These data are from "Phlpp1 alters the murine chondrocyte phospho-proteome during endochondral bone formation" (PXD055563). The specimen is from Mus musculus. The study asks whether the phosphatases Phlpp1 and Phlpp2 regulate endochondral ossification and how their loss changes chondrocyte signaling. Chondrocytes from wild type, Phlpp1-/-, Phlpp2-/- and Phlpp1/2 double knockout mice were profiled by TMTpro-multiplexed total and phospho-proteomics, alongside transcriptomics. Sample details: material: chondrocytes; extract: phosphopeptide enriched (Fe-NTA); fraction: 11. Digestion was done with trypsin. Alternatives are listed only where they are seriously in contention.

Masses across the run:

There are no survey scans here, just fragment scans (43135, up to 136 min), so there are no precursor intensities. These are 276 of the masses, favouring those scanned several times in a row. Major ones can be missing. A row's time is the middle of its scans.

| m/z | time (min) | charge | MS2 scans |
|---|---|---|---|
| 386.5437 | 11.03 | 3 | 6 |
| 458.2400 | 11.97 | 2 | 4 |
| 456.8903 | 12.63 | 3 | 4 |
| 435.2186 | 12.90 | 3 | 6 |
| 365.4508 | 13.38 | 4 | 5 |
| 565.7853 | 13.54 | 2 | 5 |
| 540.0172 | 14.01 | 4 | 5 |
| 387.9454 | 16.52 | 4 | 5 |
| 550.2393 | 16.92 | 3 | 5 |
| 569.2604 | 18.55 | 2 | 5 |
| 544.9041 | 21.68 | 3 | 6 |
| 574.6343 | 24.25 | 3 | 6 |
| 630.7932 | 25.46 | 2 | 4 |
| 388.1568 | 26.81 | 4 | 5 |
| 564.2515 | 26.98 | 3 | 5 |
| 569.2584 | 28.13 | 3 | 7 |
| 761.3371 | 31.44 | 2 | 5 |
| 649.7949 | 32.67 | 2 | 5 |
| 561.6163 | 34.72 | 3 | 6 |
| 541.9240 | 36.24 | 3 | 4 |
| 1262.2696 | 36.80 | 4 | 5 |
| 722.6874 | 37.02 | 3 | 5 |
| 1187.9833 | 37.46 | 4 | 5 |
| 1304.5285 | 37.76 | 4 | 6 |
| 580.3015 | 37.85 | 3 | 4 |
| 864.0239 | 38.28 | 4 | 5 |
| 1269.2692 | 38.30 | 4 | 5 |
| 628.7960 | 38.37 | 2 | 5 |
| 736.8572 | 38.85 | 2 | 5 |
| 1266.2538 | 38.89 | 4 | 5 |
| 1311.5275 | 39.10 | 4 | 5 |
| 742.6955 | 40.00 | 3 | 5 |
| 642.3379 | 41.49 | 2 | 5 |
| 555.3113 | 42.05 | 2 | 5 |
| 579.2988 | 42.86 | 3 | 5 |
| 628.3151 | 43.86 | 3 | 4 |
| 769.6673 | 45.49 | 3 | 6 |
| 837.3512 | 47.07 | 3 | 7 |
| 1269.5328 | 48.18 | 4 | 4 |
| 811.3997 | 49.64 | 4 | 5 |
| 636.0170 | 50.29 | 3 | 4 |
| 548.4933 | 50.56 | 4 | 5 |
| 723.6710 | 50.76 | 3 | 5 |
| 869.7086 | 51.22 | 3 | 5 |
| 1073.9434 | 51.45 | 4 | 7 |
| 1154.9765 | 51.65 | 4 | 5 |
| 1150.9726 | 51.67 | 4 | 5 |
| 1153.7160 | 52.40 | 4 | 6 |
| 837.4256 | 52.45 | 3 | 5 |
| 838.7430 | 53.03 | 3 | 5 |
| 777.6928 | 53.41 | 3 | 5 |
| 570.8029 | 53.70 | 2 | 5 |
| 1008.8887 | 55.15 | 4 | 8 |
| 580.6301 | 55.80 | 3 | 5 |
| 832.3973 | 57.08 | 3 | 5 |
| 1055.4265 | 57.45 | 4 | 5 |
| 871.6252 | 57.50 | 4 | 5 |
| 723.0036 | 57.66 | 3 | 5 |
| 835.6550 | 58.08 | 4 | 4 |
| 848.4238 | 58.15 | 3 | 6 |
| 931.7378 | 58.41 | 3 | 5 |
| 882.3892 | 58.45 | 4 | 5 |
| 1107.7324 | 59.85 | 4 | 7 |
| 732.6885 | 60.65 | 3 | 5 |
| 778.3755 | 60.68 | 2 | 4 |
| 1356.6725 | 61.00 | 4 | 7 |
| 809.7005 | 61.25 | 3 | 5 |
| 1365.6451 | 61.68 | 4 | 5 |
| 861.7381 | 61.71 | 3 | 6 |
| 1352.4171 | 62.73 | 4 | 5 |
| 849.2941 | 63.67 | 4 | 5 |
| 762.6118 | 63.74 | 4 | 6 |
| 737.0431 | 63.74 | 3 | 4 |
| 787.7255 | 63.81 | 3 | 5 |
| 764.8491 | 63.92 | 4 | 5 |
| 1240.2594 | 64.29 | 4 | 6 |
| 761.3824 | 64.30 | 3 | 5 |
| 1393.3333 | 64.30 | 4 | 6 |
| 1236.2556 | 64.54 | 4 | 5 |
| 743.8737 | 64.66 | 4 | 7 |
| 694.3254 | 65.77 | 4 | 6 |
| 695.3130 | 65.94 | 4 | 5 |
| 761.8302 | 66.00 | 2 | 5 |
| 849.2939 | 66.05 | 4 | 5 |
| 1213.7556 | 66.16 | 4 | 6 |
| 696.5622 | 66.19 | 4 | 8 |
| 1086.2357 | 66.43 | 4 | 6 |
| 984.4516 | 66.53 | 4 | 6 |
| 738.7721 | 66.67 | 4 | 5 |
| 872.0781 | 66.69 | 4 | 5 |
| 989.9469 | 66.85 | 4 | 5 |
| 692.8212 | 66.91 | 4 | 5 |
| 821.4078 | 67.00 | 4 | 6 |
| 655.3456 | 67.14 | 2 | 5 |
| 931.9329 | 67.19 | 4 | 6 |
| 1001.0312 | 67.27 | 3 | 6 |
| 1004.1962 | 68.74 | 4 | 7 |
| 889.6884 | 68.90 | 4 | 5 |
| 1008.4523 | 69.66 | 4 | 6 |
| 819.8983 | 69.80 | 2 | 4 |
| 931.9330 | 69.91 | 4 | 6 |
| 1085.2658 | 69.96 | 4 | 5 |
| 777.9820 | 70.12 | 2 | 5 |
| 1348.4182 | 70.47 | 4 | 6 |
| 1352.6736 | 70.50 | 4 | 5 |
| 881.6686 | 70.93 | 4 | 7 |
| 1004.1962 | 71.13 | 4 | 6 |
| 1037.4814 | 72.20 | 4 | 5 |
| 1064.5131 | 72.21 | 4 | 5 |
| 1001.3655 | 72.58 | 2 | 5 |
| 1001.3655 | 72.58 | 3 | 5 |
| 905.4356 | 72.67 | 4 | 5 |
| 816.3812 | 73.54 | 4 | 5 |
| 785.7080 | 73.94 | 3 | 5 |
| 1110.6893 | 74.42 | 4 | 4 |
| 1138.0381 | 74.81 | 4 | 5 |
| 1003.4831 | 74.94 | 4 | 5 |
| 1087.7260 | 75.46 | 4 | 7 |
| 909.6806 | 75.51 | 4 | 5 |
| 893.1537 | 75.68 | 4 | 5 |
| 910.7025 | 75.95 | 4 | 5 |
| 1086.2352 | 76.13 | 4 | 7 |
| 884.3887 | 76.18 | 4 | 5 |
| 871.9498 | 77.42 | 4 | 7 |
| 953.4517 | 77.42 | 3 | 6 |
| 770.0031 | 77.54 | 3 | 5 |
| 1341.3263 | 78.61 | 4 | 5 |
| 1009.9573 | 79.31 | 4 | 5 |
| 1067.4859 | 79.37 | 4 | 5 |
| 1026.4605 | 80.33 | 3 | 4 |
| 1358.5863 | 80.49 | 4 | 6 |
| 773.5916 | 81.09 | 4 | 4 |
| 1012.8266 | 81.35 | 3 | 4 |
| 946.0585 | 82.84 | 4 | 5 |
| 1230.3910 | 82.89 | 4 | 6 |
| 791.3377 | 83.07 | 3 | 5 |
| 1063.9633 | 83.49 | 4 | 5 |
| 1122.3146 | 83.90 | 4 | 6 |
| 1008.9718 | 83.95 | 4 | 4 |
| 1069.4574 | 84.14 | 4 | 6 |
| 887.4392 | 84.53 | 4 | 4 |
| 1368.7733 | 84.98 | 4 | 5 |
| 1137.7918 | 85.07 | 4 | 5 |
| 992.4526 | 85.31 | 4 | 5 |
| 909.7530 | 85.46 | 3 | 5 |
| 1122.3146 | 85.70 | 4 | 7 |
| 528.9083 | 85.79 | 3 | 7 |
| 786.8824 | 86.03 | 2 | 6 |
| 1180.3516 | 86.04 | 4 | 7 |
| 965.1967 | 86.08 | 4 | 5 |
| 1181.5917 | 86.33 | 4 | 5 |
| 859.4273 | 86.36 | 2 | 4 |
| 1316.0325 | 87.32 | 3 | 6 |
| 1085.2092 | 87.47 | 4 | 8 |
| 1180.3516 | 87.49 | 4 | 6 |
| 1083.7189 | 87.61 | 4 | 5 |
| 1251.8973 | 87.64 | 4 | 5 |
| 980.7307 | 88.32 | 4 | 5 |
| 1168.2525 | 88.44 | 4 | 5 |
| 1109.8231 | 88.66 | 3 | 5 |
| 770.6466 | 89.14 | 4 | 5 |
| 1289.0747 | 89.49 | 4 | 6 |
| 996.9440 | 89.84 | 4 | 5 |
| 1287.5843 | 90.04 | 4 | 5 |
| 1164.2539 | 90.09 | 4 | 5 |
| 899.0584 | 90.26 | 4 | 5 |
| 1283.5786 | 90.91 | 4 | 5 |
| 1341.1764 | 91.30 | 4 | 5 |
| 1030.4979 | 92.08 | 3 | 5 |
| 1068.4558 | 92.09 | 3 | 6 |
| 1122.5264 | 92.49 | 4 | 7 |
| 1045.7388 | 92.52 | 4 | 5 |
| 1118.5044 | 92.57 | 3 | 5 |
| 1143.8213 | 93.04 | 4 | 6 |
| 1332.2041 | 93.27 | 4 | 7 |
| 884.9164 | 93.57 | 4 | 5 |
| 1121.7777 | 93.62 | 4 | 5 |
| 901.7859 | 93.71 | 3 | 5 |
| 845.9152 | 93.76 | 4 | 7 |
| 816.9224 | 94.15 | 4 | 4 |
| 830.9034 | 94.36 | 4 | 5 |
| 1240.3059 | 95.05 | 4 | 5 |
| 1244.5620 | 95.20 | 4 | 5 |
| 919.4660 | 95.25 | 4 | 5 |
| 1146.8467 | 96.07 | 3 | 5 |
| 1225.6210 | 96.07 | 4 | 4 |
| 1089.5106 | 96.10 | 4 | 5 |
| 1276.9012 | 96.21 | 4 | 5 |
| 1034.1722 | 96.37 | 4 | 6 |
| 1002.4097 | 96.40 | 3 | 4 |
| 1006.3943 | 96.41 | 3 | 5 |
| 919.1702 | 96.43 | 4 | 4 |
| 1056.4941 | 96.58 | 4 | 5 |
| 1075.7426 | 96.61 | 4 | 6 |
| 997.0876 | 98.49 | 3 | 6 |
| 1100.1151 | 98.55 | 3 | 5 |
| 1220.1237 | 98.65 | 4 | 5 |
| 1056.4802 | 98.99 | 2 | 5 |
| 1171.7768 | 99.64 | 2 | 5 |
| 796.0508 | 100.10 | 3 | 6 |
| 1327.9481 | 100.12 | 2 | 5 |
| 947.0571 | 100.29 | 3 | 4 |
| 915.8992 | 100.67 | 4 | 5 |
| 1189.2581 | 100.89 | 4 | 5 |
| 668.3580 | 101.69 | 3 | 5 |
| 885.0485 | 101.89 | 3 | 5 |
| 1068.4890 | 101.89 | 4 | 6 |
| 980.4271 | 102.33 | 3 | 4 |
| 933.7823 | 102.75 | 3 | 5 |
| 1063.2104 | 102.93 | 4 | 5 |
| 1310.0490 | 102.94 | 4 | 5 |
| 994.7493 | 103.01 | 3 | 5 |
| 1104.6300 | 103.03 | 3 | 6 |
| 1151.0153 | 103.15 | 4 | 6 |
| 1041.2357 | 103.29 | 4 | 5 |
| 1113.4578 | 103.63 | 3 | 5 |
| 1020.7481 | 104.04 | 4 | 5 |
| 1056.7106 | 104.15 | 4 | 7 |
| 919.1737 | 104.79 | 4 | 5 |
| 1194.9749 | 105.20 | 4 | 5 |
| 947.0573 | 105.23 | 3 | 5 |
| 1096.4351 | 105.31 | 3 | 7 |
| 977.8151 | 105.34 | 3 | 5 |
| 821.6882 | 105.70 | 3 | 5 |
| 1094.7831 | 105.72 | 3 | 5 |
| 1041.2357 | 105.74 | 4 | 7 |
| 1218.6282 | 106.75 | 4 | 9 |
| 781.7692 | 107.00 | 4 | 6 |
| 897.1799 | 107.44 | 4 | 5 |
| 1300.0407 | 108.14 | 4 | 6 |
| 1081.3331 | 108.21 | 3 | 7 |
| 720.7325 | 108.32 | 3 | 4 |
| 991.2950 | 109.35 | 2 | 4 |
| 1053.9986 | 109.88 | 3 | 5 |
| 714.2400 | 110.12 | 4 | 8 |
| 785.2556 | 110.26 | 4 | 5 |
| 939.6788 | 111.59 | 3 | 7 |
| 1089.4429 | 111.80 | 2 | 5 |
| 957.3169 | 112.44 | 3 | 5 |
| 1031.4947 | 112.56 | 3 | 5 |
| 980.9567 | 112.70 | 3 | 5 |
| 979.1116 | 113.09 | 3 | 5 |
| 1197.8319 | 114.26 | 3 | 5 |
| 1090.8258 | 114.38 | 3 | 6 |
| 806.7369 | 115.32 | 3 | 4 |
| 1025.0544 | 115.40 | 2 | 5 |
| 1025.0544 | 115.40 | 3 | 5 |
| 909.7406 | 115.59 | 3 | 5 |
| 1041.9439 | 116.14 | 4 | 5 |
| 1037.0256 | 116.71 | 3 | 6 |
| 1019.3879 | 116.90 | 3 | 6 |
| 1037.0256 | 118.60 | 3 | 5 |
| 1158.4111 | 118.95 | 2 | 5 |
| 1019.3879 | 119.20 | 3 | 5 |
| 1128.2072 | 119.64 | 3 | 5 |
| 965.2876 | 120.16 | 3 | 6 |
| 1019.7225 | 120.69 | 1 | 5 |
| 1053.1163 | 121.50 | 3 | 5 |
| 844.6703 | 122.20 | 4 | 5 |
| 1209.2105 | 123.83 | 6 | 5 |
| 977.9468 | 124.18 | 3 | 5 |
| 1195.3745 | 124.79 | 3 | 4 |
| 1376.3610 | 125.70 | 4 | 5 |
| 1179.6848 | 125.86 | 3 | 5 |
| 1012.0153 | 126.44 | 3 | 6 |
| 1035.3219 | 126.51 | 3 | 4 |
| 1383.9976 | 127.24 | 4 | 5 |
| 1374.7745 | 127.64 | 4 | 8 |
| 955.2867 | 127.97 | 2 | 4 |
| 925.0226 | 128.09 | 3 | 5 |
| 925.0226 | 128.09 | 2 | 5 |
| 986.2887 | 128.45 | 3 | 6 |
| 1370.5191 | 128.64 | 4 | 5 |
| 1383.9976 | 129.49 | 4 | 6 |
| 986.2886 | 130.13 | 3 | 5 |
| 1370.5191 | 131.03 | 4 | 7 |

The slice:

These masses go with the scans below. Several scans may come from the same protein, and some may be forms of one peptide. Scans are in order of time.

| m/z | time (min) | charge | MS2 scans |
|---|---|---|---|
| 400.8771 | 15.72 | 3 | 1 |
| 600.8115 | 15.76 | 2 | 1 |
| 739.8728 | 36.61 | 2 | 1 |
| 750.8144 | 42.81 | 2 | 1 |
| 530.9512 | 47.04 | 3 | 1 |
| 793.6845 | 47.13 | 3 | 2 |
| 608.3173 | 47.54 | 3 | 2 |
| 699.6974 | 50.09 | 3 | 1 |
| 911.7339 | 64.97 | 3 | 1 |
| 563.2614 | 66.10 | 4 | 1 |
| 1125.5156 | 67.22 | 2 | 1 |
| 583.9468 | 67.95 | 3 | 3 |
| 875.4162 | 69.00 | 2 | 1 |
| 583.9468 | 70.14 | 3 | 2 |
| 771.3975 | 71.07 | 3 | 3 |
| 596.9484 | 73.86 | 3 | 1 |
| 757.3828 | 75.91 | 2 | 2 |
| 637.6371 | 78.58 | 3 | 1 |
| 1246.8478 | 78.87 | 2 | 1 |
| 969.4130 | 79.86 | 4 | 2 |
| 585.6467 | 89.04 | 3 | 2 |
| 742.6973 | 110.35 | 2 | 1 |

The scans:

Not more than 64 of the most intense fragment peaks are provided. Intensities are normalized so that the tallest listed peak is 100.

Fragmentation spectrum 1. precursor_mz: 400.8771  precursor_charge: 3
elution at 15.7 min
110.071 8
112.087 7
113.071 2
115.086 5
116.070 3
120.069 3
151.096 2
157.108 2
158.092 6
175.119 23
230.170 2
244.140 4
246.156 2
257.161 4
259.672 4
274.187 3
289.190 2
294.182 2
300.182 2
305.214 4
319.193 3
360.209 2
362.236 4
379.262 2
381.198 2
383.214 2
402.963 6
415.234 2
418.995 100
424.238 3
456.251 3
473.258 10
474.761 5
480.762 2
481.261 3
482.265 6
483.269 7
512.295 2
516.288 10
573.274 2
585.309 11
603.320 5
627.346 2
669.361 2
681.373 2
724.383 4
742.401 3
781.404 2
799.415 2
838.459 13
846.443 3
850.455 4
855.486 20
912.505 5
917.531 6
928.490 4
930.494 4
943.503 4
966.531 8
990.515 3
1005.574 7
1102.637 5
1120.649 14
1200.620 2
Explained peaks:
* 112.09 = R-NH3 immonium
* 157.11 = y1-H2O
* 158.09 = y1-NH3
* 175.12 = y1
* 257.16 = y2-NH3
* 259.67 = b2 2+
* 274.19 = y2
* 294.18 = b3-H3PO4 2+
* 305.21 = tag ion
* 362.24 = b1
* 415.23 = b6-H3PO4 2+
* 516.29 = y5
* 585.31 = y6-H3PO4
* 1200.62 = parent
First choice: [+304.2071]-GRS[+79.9663]GGQVR
P(correct): 99%

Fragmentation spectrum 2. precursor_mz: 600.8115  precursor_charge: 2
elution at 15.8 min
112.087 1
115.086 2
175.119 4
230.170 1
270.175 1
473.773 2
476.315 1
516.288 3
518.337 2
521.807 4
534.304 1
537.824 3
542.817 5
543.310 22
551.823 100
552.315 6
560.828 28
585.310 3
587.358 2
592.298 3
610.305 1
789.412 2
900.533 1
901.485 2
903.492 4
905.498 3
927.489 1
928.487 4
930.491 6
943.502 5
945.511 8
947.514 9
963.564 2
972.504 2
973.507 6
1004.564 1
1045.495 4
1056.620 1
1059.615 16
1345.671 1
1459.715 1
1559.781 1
Explained peaks:
* 112.09 = R-NH3 immonium
* 175.12 = y1
* 516.29 = y5
* 518.34 = b2
* 551.82 = parent-H3PO4 2+
* 585.31 = y6-H3PO4
* 587.36 = b3-H3PO4
* 592.30 = parent-NH3 2+
First choice: [+304.2071]-GRS[+79.9663]GGQVR
P(correct): 90%

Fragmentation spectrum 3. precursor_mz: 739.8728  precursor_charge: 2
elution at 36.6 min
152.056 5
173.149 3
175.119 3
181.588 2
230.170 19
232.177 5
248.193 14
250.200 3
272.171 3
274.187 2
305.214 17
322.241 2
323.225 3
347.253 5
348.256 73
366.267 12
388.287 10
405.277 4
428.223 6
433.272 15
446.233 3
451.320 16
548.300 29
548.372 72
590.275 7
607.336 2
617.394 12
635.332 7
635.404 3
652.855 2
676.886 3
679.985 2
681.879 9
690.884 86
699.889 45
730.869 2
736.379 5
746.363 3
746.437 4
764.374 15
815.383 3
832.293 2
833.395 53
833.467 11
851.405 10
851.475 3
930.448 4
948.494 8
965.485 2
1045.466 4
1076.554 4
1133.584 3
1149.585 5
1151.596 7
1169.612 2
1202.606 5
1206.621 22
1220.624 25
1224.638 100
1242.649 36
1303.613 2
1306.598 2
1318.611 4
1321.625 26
Explained peaks:
* 305.21 = tag ion
* 405.28 = a1
* 433.27 = b1
* 451.32 = y1
* 548.30 = b2
* 548.37 = y2
* 607.34 = a3
* 617.39 = y3-H3PO4
* 635.33 = b3
* 690.88 = parent-H3PO4 2+
* 730.87 = parent-H2O 2+
* 736.38 = a4
* 746.36 = b4-H2O
* 746.44 = y4-H3PO4
* 764.37 = b4
* 833.40 = b5-H3PO4
* 833.47 = y5-H3PO4
* 930.45 = b6-H3PO4
* 948.49 = y6-H3PO4
First choice: [+304.2071]-QDSES[+79.9663]PK[+304.2071]
P(correct): 99%

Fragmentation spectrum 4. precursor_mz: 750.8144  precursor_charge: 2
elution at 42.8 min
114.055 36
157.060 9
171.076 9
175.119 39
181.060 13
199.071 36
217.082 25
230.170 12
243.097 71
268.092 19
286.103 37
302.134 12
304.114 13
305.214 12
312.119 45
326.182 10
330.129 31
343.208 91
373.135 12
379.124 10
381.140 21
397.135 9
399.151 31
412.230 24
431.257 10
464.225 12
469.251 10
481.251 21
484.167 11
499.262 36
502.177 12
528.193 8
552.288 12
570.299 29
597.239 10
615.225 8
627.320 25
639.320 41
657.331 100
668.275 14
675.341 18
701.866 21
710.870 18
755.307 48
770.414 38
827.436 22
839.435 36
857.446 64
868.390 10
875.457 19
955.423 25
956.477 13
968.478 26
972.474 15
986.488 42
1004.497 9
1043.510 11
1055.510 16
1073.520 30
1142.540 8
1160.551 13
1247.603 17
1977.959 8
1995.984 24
Explained peaks:
* 114.06 = b1
* 175.12 = y1
* 199.07 = int. ES-H2O
* 217.08 = int. ES
* 243.10 = b2
* 286.10 = int. ESS-H2O
* 302.13 = a3
* 304.11 = int. ESS
* 312.12 = b3-H2O
* 326.18 = y3-NH3
* 330.13 = b3
* 343.21 = y3
* 399.15 = b4-H2O
* 412.23 = y4-H3PO4
* 499.26 = y5-H3PO4
* 528.19 = b5-H2O
* 570.30 = y6-H3PO4
* 597.24 = y5
* 615.23 = b6-H2O
* 657.33 = y7-H3PO4
* 668.28 = y6
* 755.31 = y7
* 770.41 = y8-H3PO4
* 857.45 = y9-H3PO4
* 868.39 = y8
* 955.42 = y9
* 986.49 = y10-H3PO4
* 1073.52 = y11-H3PO4
* 1160.55 = y12-H3PO4
First choice: [+42.0106]-AESSESLSASS[+79.9663]PAR
P(correct): 98%

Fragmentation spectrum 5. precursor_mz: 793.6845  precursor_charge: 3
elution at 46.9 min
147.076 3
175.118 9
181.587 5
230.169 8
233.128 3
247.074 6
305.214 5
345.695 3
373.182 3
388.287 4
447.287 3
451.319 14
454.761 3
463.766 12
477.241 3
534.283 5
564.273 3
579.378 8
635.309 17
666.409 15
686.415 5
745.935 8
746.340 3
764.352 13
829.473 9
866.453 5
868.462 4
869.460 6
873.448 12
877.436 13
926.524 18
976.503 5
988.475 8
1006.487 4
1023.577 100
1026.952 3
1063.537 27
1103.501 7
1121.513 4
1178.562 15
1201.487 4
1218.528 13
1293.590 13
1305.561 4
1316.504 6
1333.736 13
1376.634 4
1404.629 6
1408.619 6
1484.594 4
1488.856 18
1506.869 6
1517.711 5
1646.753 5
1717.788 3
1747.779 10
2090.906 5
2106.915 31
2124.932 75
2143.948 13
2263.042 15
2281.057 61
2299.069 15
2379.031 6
Explained peaks:
* 175.12 = y1
* 305.21 = tag ion
* 345.70 = b4 2+
* 373.18 = y3-NH3
* 477.24 = y4
* 534.28 = b3
* 564.27 = y5
* 635.31 = y6
* 746.34 = y7-H2O
* 764.35 = y7
* 873.45 = b6-H3PO4
* 877.44 = y8
* 976.50 = y9
* 988.48 = b7-H3PO4
* 1063.54 = y10
* 1103.50 = b8-H3PO4
* 1178.56 = y11
* 1201.49 = b8
* 1218.53 = b9-H3PO4
* 1293.59 = y12
* 1305.56 = b10-H3PO4
* 1316.50 = b9
* 1404.63 = b11-H3PO4
* 1408.62 = y13
* 1484.59 = b11-H2O
* 1517.71 = b12-H3PO4
* 1646.75 = b13-H3PO4
* 1717.79 = b14-H3PO4
* 1747.78 = y16-H3PO4
* 2379.03 = parent
First choice: [+304.2071]-GGDRNS[+79.9663]DDDSVLEASSSQR
P(correct): 99%

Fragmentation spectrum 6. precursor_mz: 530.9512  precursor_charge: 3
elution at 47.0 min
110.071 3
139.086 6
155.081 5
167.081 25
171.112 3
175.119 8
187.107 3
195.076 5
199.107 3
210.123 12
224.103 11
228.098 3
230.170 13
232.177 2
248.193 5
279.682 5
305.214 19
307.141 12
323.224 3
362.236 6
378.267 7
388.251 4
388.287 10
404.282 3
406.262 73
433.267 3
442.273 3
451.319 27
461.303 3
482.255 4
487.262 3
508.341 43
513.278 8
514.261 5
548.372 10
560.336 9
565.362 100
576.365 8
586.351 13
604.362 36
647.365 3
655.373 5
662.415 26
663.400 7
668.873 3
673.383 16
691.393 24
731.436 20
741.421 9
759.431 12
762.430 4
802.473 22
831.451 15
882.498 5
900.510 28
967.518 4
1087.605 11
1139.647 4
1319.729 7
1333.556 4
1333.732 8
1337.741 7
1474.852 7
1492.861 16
Explained peaks:
* 155.08 = int. PG
* 171.11 = int. PT-CO
* 199.11 = int. PT
* 305.21 = tag ion
* 378.27 = a1
* 406.26 = b1
* 451.32 = y1
* 508.34 = y2
* 565.36 = y3
* 576.37 = a3
* 586.35 = b3-H2O
* 604.36 = b3
* 662.42 = y4
* 663.40 = a4
* 673.38 = b4-H2O
* 691.39 = b4
* 731.44 = y5-H3PO4
* 762.43 = b5
* 802.47 = y6-H3PO4
* 831.45 = b6-H3PO4
* 1087.61 = y9-H3PO4
First choice: [+304.2071]-TPTSAS[+79.9663]PGGK[+304.2071]
P(correct): 99%

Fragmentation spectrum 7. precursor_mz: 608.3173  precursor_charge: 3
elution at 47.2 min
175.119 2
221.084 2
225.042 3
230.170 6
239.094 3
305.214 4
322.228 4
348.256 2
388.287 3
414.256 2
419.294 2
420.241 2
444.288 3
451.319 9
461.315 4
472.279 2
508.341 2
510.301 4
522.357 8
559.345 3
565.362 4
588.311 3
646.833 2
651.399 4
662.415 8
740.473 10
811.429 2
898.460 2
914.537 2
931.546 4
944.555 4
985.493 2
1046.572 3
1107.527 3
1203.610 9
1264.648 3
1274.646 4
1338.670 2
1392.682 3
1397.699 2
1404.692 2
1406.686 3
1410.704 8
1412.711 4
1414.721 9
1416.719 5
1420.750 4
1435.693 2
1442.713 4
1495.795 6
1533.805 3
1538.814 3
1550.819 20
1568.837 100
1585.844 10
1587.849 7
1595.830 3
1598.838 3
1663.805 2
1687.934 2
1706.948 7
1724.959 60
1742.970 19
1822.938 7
Explained peaks:
* 305.21 = tag ion
* 414.26 = b5-H3PO4 2+
* 451.32 = y1
* 461.32 = b1
* 522.36 = y2
* 651.40 = y3
* 740.47 = b4-H3PO4
* 811.43 = y4
* 898.46 = y5
* 914.54 = b6-H3PO4
* 985.49 = y6
* 1203.61 = b8-H3PO4
* 1264.65 = y9-H3PO4
* 1274.65 = b9-H3PO4
* 1822.94 = parent
First choice: [+304.2071]-RPLS[+79.9663]SSC[+57.0215]EAK[+304.2071]
P(correct): 85%
Close rivals: [+304.2071]-RPLSS[+79.9663]SC[+57.0215]EAK[+304.2071] 5%

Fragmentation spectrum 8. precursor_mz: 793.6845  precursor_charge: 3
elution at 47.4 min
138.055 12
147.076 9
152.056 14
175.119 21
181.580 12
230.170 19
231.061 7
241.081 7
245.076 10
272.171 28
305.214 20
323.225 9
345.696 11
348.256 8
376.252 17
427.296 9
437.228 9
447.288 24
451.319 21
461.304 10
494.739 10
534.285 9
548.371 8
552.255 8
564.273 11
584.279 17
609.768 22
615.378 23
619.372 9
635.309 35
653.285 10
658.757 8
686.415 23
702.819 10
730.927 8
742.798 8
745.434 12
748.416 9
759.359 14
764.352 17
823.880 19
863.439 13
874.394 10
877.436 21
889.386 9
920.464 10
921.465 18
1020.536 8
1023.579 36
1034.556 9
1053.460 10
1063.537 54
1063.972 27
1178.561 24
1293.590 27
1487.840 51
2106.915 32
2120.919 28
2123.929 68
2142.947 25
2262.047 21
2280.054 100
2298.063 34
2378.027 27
Same precursor as scan 5 and at about the same time. Shared peaks include scan 5's y1, y5, y6, y7, y8, y10, y11 and y12.
Explained peaks:
* 175.12 = y1
* 305.21 = tag ion
* 345.70 = b4 2+
* 437.23 = b6-H3PO4 2+
* 494.74 = b7-H3PO4 2+
* 534.29 = b3
* 552.26 = b8-H3PO4 2+
* 564.27 = y5
* 609.77 = b9-H3PO4 2+
* 635.31 = y6
* 653.29 = b10-H3PO4 2+
* 658.76 = b9 2+
* 702.82 = b11-H3PO4 2+
* 742.80 = b11-H2O 2+
* 759.36 = b12-H3PO4 2+
* 764.35 = y7
* 823.88 = b13-H3PO4 2+
* 874.39 = y16-H3PO4 2+
* 877.44 = y8
* 1063.54 = y10
* 1178.56 = y11
* 1293.59 = y12
First choice: [+304.2071]-GGDRNS[+79.9663]DDDSVLEASSSQR
P(correct): 99%

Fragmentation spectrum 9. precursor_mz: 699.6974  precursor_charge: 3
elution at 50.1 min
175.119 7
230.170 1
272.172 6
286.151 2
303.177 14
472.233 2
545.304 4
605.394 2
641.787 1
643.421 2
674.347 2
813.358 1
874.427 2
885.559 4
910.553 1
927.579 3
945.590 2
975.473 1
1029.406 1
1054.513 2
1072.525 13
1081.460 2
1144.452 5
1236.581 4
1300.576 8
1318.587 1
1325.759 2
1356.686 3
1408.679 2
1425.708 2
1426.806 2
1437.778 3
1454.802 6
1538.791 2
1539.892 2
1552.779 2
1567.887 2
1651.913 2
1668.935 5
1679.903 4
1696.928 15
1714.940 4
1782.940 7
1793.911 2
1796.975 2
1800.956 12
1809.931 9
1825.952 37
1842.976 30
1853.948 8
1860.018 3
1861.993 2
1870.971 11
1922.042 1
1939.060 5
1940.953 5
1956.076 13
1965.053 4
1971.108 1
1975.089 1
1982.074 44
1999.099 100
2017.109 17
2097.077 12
Explained peaks:
* 175.12 = y1
* 286.15 = y2-NH3
* 303.18 = y2
* 545.30 = y4
* 643.42 = b3-H3PO4
* 674.35 = y5
* 874.43 = y7
* 927.58 = b5-H3PO4
* 975.47 = y8
* 1054.51 = y9-H2O
* 1072.53 = y9
* 1325.76 = b9-H3PO4
* 1356.69 = y11
* 1425.71 = y12-H3PO4
* 1454.80 = b10-H3PO4
* 1538.79 = y13-H3PO4
* 1552.78 = b10
* 1567.89 = b11-H3PO4
* 1696.93 = b12-H3PO4
* 2097.08 = parent
First choice: [+304.2071]-RLS[+79.9663]QRPTAEELEQR
P(correct): 99%

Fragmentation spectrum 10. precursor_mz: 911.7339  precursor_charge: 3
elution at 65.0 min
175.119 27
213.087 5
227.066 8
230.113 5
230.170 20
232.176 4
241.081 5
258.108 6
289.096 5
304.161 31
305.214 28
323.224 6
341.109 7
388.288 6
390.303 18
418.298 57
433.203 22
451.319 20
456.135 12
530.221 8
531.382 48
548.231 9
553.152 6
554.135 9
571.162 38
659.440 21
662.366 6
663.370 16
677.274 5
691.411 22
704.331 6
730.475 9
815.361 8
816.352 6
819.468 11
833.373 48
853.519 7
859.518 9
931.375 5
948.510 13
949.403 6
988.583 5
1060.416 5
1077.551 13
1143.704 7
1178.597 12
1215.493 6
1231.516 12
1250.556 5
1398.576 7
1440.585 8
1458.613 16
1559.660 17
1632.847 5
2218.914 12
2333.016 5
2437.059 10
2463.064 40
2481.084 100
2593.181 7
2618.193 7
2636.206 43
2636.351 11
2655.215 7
Explained peaks:
* 175.12 = y1
* 304.16 = y2
* 305.21 = tag ion
* 390.30 = a1
* 418.30 = b1
* 433.20 = y3
* 530.22 = y4-H2O
* 531.38 = b2
* 548.23 = y4
* 691.41 = b3
* 704.33 = y5
* 815.36 = y6-H2O
* 816.35 = y6-NH3
* 819.47 = b4
* 833.37 = y6
* 931.38 = y7-NH3
* 948.51 = b5
* 1060.42 = y8-NH3
* 1077.55 = b6
* 1178.60 = b7
* 1231.52 = y10-H3PO4
First choice: [+304.2071]-LLC[+57.0215]QEETPEAT[+79.9663]EDERDEER
P(correct): 60%
Close rivals: [+304.2071]-LLC[+57.0215]QEET[+79.9663]PEATEDERDEER 40%

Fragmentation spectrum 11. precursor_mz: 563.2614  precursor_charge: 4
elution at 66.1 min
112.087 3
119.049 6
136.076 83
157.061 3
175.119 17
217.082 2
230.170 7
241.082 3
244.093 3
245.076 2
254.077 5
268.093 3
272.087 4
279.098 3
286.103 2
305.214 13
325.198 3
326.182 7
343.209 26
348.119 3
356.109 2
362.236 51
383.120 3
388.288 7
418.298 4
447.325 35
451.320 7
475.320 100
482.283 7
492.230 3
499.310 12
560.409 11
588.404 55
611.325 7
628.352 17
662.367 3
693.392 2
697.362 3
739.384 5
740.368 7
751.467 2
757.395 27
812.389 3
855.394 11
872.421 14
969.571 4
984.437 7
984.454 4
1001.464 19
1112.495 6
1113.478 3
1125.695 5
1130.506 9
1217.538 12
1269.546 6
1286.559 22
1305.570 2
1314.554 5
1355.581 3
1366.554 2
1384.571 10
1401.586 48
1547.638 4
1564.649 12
Explained peaks:
* 112.09 = R-NH3 immonium
* 136.08 = Y immonium
* 175.12 = y1
* 217.08 = int. SE
* 245.08 = int. ED
* 279.10 = int. YD
* 305.21 = tag ion
* 325.20 = y3-H2O
* 326.18 = y3-NH3
* 343.21 = y3
* 362.24 = b1
* 447.33 = a2
* 475.32 = b2
* 482.28 = y4-NH3
* 492.23 = y8-H2O 2+
* 499.31 = y4
* 560.41 = a3
* 588.40 = b3
* 611.33 = y5-NH3
* 628.35 = y5
* 739.38 = y6-H2O
* 740.37 = y6-NH3
* 751.47 = b4
* 757.40 = y6
* 855.39 = y7-NH3
* 872.42 = y7
* 984.44 = y8-NH3
* 1001.46 = y8
* 1112.50 = y9-H2O
* 1113.48 = y9-NH3
* 1130.51 = y9
* 1217.54 = y10
* 1286.56 = y11-H3PO4
* 1401.59 = y12-H3PO4
* 1564.65 = y13-H3PO4
First choice: [+304.2071]-GLLYDS[+79.9663]SEEDEERPAR
P(correct): 90%
Close rivals: [+304.2071]-GLLYDSS[+79.9663]EEDEERPAR 10%

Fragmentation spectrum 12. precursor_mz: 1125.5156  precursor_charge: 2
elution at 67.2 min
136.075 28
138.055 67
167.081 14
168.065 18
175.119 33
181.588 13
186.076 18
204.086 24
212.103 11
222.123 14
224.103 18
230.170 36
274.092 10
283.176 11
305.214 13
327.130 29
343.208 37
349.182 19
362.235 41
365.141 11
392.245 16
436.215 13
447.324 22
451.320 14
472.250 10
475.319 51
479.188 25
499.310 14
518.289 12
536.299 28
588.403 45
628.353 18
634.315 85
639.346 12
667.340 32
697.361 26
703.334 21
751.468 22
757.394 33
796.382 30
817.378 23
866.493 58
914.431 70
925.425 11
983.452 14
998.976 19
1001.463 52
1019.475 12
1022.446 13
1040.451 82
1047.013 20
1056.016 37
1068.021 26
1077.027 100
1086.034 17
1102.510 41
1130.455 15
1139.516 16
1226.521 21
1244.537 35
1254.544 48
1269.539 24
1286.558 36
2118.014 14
Explained peaks:
* 136.08 = Y immonium
* 175.12 = y1
* 305.21 = tag ion
* 343.21 = y3
* 362.24 = b1
* 447.32 = a2
* 475.32 = b2
* 499.31 = y4
* 588.40 = b3
* 628.35 = y5
* 751.47 = b4
* 757.39 = y6
* 866.49 = b5
* 983.45 = y8-H2O
* 1001.46 = y8
* 1102.51 = b7-H2O
* 1286.56 = y11-H3PO4
First choice: [+304.2071]-GLLYDSS[+79.9663]EEDEERPAR
P(correct): 50%
Close rivals: [+304.2071]-GLLYDS[+79.9663]SEEDEERPAR 50%

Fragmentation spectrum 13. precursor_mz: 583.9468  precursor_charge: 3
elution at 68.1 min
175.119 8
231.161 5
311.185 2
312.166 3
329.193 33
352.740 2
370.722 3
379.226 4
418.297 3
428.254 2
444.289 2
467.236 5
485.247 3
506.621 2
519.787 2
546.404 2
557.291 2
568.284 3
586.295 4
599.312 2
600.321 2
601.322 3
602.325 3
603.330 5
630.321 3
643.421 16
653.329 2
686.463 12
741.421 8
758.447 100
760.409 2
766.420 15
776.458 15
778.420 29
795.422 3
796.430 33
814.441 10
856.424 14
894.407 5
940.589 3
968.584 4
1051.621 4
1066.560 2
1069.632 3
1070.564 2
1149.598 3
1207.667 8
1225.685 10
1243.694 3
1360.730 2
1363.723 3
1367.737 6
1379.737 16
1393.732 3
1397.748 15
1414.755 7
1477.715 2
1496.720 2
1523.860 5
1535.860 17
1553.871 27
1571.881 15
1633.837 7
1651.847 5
Explained peaks:
* 175.12 = y1
* 231.16 = b1 2+
* 312.17 = y3-NH3
* 329.19 = y3
* 428.25 = b5-H3PO4 2+
* 485.25 = y5-H3PO4
* 546.40 = a2
* 586.30 = y6-H3PO4
* 643.42 = b3-H3PO4
* 758.45 = b4-H3PO4
* 796.43 = y8-H3PO4
* 856.42 = b4
* 894.41 = y8
* 968.58 = b6-H3PO4
* 1066.56 = b6
* 1069.63 = b7-H3PO4
* 1149.60 = b7-H2O
First choice: [+304.2071]-RIS[+79.9663]DPLTSS[+79.9663]PGR
P(correct): 85%
Close rivals: [+304.2071]-RIS[+79.9663]DPLTS[+79.9663]SPGR 10%

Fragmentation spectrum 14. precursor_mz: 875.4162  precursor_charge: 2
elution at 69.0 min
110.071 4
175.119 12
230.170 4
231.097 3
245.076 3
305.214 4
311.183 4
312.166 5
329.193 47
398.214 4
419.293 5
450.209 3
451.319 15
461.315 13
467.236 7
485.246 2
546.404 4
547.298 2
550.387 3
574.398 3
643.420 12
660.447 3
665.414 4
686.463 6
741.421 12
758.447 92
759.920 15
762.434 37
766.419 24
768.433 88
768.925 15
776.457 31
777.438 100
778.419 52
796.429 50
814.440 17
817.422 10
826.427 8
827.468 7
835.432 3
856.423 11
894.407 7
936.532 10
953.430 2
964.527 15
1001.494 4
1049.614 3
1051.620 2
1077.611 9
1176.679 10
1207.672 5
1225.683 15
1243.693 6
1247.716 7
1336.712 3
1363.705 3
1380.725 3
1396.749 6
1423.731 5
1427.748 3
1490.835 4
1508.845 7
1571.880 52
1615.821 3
Same neutral mass as scan 13, in a different charge state. The peaks in common include that scan's b4, y1, y3 and y8.
Explained peaks:
* 175.12 = y1
* 305.21 = tag ion
* 311.18 = y3-H2O
* 312.17 = y3-NH3
* 329.19 = y3
* 398.21 = y4-H3PO4
* 461.32 = b1
* 485.25 = y5-H3PO4
* 546.40 = a2
* 574.40 = b2
* 643.42 = b3-H3PO4
* 758.45 = b4-H3PO4
* 796.43 = y8-H3PO4
* 826.43 = parent-H3PO4 2+
* 856.42 = b4
* 894.41 = y8
First choice: [+304.2071]-RIS[+79.9663]DPLTSS[+79.9663]PGR
P(correct): 95%

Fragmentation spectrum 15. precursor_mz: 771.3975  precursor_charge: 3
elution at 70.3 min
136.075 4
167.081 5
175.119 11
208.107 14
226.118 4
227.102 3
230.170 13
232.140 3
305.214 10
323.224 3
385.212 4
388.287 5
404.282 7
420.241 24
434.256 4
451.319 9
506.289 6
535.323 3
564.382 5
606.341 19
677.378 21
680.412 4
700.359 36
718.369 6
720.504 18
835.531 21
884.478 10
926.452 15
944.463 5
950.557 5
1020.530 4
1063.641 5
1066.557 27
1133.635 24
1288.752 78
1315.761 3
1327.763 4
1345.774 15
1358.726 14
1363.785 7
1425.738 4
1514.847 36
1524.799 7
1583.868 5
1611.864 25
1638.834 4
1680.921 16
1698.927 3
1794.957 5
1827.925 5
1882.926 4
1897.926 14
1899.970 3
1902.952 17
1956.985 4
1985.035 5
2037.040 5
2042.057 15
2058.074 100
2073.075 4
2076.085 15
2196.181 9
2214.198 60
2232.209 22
Explained peaks:
* 175.12 = y1
* 305.21 = tag ion
* 420.24 = b1
* 506.29 = a2
* 700.36 = b4-H3PO4
* 720.50 = y3
* 835.53 = y4
* 926.45 = b6-H3PO4
* 950.56 = y5
* 1063.64 = y6
* 1288.75 = y8
* 1514.85 = y10
* 1583.87 = y11-H3PO4
* 1680.92 = y12-H3PO4
* 1794.96 = y13-H3PO4
First choice: [+304.2071]-DNPS[+79.9663]PEPQLDDIK[+304.2071]R
P(correct): 99%

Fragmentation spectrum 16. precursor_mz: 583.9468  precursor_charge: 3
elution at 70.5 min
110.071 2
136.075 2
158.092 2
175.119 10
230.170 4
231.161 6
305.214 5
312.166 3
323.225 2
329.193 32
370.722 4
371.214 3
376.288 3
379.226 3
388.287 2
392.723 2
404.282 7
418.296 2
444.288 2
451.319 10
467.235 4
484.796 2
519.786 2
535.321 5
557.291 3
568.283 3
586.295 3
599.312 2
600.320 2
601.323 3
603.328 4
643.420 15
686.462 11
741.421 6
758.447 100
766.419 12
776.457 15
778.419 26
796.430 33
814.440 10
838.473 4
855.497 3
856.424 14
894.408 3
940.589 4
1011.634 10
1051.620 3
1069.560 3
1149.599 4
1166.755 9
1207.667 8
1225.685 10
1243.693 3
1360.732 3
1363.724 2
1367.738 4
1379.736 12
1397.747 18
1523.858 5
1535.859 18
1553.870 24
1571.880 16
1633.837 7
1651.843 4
The same precursor as scan 13, but 2 min later. Shared peaks include that scan's b1 2+, b4, y1, y3 and y8.
Explained peaks:
* 158.09 = y1-NH3
* 175.12 = y1
* 231.16 = b1 2+
* 305.21 = tag ion
* 312.17 = y3-NH3
* 329.19 = y3
* 484.80 = b6-H3PO4 2+
* 535.32 = b7-H3PO4 2+
* 586.30 = y6-H3PO4
* 643.42 = b3-H3PO4
* 758.45 = b4-H3PO4
* 796.43 = y8-H3PO4
* 855.50 = b5-H3PO4
* 856.42 = b4
* 894.41 = y8
* 1149.60 = b7-H2O
First choice: [+304.2071]-RIS[+79.9663]DPLTSS[+79.9663]PGR
P(correct): 80%
Close rivals: [+304.2071]-RIS[+79.9663]DPLTS[+79.9663]SPGR 10%; [+304.2071]-RIS[+79.9663]DPLT[+79.9663]SSPGR 5%

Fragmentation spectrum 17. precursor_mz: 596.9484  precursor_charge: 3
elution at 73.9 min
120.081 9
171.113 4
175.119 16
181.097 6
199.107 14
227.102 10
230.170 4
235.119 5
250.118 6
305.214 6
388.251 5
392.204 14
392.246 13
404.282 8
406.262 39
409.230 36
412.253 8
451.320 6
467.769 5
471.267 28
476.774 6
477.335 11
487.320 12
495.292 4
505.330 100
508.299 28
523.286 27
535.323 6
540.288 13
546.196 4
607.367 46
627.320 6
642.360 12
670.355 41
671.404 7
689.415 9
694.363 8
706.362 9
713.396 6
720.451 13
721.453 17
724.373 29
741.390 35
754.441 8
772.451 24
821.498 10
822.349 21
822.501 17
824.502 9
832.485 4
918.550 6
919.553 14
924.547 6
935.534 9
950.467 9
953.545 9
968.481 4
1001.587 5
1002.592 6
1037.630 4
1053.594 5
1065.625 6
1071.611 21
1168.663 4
Explained peaks:
* 120.08 = F immonium
* 175.12 = y1
* 305.21 = tag ion
* 392.25 = b1
* 471.27 = y5
* 495.29 = a2
* 523.29 = b2
* 540.29 = y6-H3PO4
* 627.32 = y7-H3PO4
* 642.36 = a3
* 670.36 = b3
* 713.40 = a4
* 724.37 = y8-H3PO4
* 741.39 = b4
* 822.35 = y8
* 950.47 = y10-H3PO4
First choice: [+304.2071]-SMFAPEPSS[+79.9663]PGAAR
P(correct): 95%

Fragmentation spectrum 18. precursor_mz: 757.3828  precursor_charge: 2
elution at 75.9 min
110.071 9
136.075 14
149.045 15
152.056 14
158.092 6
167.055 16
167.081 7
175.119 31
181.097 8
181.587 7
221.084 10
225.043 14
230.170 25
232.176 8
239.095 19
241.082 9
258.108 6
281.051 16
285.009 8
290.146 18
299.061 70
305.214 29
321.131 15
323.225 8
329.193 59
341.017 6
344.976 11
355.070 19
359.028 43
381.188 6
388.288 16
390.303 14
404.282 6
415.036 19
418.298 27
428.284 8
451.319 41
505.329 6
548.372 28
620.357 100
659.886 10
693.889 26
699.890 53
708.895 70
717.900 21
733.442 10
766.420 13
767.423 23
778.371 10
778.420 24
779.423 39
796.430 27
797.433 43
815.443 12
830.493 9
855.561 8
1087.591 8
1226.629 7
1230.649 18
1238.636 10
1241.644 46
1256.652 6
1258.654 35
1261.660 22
Relative to scan 14, the neutral mass is about 236.07 Da lighter. The peaks in common include that scan's y1 and y3. Shifted by that mass: scan 14's b4 to 620.36 (b3 here).
Explained peaks:
* 158.09 = y1-NH3
* 175.12 = y1
* 305.21 = tag ion
* 329.19 = y3
* 390.30 = a1
* 418.30 = b1
* 505.33 = b2
* 620.36 = b3
* 796.43 = y8-H3PO4
* 830.49 = b5
* 1087.59 = b8-H3PO4
First choice: [+304.2071]-ISDPLTSS[+79.9663]PGR
P(correct): 75%
Close rivals: [+304.2071]-ISDPLTS[+79.9663]SPGR 15%; [+304.2071]-ISDPLT[+79.9663]SSPGR 10%

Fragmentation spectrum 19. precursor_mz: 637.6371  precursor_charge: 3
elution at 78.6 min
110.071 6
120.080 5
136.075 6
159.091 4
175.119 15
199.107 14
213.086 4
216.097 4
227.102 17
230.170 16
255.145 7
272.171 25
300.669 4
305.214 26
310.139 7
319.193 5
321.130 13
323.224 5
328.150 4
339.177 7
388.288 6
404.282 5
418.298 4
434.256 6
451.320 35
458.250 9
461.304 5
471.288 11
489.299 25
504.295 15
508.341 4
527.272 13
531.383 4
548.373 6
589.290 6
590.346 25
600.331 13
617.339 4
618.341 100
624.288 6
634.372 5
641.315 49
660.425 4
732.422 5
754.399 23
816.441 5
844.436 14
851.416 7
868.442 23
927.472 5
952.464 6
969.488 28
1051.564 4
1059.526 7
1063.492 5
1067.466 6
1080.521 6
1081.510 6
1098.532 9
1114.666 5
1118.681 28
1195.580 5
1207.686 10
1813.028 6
Explained peaks:
* 159.09 = W immonium
* 175.12 = y1
* 199.11 = int. EP-CO
* 216.10 = int. TN
* 227.10 = int. EP
* 255.15 = y2-NH3
* 272.17 = y2
* 305.21 = tag ion
* 310.14 = int. PET-H2O
* 328.15 = int. PET
* 458.25 = y3
* 461.30 = a2
* 471.29 = b2-H2O
* 489.30 = b2
* 527.27 = y4-H3PO4
* 590.35 = a3
* 600.33 = b3-H2O
* 618.34 = b3
* 641.32 = y5-H3PO4
* 754.40 = y6-H3PO4
* 816.44 = a5
* 844.44 = b5
* 868.44 = y7-H3PO4
* 927.47 = b6-H2O
* 969.49 = y8-H3PO4
* 1059.53 = b7
* 1067.47 = y8
* 1098.53 = y9-H3PO4
* 1195.58 = y10-H3PO4
First choice: [+304.2071]-PSEPETNLNS[+79.9663]WPR
P(correct): 99%

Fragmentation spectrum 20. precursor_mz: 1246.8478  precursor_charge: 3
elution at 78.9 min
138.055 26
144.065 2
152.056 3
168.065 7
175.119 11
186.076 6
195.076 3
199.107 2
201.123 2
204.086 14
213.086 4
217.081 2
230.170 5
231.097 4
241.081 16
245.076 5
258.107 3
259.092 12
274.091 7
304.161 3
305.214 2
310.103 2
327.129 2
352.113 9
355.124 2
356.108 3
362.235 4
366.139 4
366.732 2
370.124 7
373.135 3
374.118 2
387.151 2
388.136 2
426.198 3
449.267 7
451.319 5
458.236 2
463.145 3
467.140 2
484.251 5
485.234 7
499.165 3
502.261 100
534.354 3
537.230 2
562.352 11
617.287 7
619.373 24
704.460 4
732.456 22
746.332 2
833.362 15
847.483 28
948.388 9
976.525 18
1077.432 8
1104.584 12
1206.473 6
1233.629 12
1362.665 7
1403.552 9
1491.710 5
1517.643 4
Explained peaks:
* 175.12 = y1
* 199.11 = int. PT
* 201.12 = int. SL
* 213.09 = int. DP
* 217.08 = int. SE
* 231.10 = int. TE
* 241.08 = int. EE-H2O
* 245.08 = int. DE
* 258.11 = int. EQ
* 259.09 = int. EE
* 304.16 = y2
* 305.21 = tag ion
* 355.12 = int. DEQ-H2O
* 356.11 = int. EED-H2O
* 362.24 = b1
* 370.12 = int. EEE-H2O
* 373.14 = int. DEQ
* 374.12 = int. EED
* 387.15 = int. EQE
* 388.14 = int. EEE
* 449.27 = b2
* 484.25 = y4-H2O
* 485.23 = y4-NH3
* 502.26 = y4
* 534.35 = a3
* 562.35 = b3
* 617.29 = y5
* 619.37 = b4
* 704.46 = a5
* 732.46 = b5
* 746.33 = y6
* 833.36 = y7
* 847.48 = b6
* 948.39 = y8
* 976.53 = b7
* 1077.43 = y9
* 1104.58 = b8
* 1206.47 = y10
* 1233.63 = b9
* 1362.67 = b10
* 1403.55 = y12-H3PO4
* 1491.71 = b11
First choice: [+304.2071]-GSLGIDEQEEEEEEEDIS[+79.9663]QEEDSEDPTER with an M+2 precursor
P(correct): 99%

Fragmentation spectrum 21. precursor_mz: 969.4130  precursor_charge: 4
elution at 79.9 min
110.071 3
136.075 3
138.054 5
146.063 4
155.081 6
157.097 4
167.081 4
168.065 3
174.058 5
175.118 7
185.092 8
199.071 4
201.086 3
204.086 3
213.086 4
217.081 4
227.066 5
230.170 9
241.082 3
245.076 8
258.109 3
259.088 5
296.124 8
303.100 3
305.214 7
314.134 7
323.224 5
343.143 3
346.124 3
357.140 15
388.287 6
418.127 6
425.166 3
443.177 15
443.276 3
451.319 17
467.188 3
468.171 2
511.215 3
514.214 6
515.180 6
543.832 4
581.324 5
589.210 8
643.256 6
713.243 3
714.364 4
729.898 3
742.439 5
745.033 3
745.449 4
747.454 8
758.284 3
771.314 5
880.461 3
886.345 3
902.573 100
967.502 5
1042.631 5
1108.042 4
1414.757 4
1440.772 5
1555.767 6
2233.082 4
Explained peaks:
* 146.06 = a1
* 174.06 = b1
* 175.12 = y1
* 258.11 = int. EAG
* 296.12 = int. PSE-H2O
* 303.10 = b2
* 305.21 = tag ion
* 314.13 = int. PSE
* 343.14 = int. PGMG
* 346.12 = int. SEE
* 357.14 = int. PSGD
* 418.13 = b3
* 443.18 = int. PSEE
* 443.28 = y5-NH3 2+
* 511.22 = int. PSGDPG
* 514.21 = int. PSEEA
* 515.18 = b4
* 543.83 = y7-H3PO4 2+
* 589.21 = int. PGMGMD
* 643.26 = int. PSEEAE
* 713.24 = b6-H2O
* 714.36 = y10 2+
* 729.90 = y11-H3PO4 2+
* 880.46 = y14-H3PO4 2+
* 902.57 = y5
* 2233.08 = y19-H3PO4
First choice: [+42.0106]-MEDPSEEAEQPSGDPGMGMDSVEAGDTT[+79.9663]PPTK[+304.2071]R
P(correct): 70%
Close rivals: [+42.0106]-MEDPSEEAEQPSGDPGMGMDSVEAGDT[+79.9663]TPPTK[+304.2071]R 20%

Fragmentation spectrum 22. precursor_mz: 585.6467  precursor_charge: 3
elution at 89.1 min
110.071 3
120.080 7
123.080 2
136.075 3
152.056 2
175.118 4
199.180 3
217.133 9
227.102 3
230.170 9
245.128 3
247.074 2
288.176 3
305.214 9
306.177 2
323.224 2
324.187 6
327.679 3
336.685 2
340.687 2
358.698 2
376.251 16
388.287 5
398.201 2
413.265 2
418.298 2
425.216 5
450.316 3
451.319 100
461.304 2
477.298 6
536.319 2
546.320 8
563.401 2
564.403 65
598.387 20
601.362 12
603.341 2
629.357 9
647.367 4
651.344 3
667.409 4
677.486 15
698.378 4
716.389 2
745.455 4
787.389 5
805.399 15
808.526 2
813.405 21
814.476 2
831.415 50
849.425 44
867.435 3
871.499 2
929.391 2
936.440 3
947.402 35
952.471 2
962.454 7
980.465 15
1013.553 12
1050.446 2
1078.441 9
Explained peaks:
* 247.07 = int. DM
* 305.21 = tag ion
* 376.25 = b1
* 451.32 = y1
* 477.30 = b2
* 546.32 = b3-H3PO4
* 564.40 = y2
* 647.37 = b4-H3PO4
* 677.49 = y3
* 808.53 = y4
* 849.43 = b6-H3PO4
* 929.39 = b6-H2O
* 947.40 = b6
* 980.47 = b7-H3PO4
* 1050.45 = a7
* 1078.44 = b7
First choice: [+304.2071]-ATS[+79.9663]TSDMLLK[+304.2071]
P(correct): 80%
Close rivals: [+304.2071]-ATST[+79.9663]SDMLLK[+304.2071] 15%

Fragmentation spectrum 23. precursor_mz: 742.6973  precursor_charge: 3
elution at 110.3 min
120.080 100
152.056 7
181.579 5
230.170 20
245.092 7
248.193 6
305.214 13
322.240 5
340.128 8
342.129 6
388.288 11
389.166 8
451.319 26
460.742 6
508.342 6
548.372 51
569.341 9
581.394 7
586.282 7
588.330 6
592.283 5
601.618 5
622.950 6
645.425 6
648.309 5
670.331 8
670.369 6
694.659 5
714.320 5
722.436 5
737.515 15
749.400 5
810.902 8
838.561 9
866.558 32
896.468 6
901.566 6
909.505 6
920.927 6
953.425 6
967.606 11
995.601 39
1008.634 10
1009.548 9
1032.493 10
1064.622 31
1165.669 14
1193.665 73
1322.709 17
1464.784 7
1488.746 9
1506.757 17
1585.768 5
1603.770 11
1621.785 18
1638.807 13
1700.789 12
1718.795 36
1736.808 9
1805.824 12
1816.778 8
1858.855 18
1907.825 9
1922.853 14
Explained peaks: none made
First choice: unassigned

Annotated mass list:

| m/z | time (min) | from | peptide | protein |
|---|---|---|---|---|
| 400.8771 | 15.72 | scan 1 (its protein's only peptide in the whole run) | [+304.2071]-GRS[+79.9663]GGQVR | Ncbp2 (rests on one peptide) |
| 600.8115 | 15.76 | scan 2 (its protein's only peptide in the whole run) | [+304.2071]-GRS[+79.9663]GGQVR | Ncbp2 (rests on one peptide) |
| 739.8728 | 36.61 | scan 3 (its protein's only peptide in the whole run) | [+304.2071]-QDSES[+79.9663]PK[+304.2071] | Znf800 (rests on one peptide) |
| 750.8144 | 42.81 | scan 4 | [+42.0106]-AESSESLSASS[+79.9663]PAR | Mcm2 |
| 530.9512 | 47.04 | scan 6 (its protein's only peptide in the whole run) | [+304.2071]-TPTSAS[+79.9663]PGGK[+304.2071] | Nifk (rests on one peptide) |
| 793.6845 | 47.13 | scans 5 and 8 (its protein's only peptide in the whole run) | [+304.2071]-GGDRNS[+79.9663]DDDSVLEASSSQR | Fbrsl1 (rests on one peptide) |
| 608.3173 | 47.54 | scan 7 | [+304.2071]-RPLS[+79.9663]SSC[+57.0215]EAK[+304.2071] (site uncertain) | Phactr4 |
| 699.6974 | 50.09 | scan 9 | [+304.2071]-RLS[+79.9663]QRPTAEELEQR | Phactr4 (or a close relative) |
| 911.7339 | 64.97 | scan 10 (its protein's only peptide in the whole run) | [+304.2071]-LLC[+57.0215]QEETPEAT[+79.9663]EDERDEER (site uncertain) | Mettl16 (rests on one peptide) |
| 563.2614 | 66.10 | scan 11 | [+304.2071]-GLLYDS[+79.9663]SEEDEERPAR (site uncertain) | Mcm2 |
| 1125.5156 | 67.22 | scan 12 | [+304.2071]-GLLYDSS[+79.9663]EEDEERPAR (site uncertain) | Mcm2 |
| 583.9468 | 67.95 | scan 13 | [+304.2071]-RIS[+79.9663]DPLTSS[+79.9663]PGR (site uncertain) | Mcm2 |
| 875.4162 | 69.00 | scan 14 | [+304.2071]-RIS[+79.9663]DPLTSS[+79.9663]PGR | Mcm2 |
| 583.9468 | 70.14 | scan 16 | [+304.2071]-RIS[+79.9663]DPLTSS[+79.9663]PGR (site uncertain) | Mcm2 |
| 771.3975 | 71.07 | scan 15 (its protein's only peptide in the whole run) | [+304.2071]-DNPS[+79.9663]PEPQLDDIK[+304.2071]R | Eaf1 (rests on one peptide) |
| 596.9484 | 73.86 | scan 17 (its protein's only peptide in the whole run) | [+304.2071]-SMFAPEPSS[+79.9663]PGAAR | Gtpbp1 (rests on one peptide) |
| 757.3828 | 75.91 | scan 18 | [+304.2071]-ISDPLTSS[+79.9663]PGR (site uncertain) | Mcm2 |
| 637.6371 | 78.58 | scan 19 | [+304.2071]-PSEPETNLNS[+79.9663]WPR | Phactr4 |
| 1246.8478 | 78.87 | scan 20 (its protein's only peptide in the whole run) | [+304.2071]-GSLGIDEQEEEEEEEDIS[+79.9663]QEEDSEDPTER with an M+2 precursor | Igsf3 (rests on one peptide) |
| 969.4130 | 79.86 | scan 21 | [+42.0106]-MEDPSEEAEQPSGDPGMGMDSVEAGDTT[+79.9663]PPTK[+304.2071]R (site uncertain) | Phactr4 |
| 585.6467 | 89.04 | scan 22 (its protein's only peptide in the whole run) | [+304.2071]-ATS[+79.9663]TSDMLLK[+304.2071] (site uncertain) | Rbm22 (rests on one peptide) |
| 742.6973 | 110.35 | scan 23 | unknown | - |

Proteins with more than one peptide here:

- Scans 4, 11, 12, 13, 14, 16 and 18: 4 peptides of DNA replication licensing factor MCM2 (Mcm2, P97310). These scans cover residues 2-15, 19-30 and 134-149 of its 904 residues.
- Scans 7, 9, 19 and 21: 4 peptides of Phosphatase and actin regulator 4 (Phactr4, Q501J7). These scans cover residues 1-33, 171-180, 548-560 and 580-593 of its 694 residues. 1 of the peptides could also come from a close relative.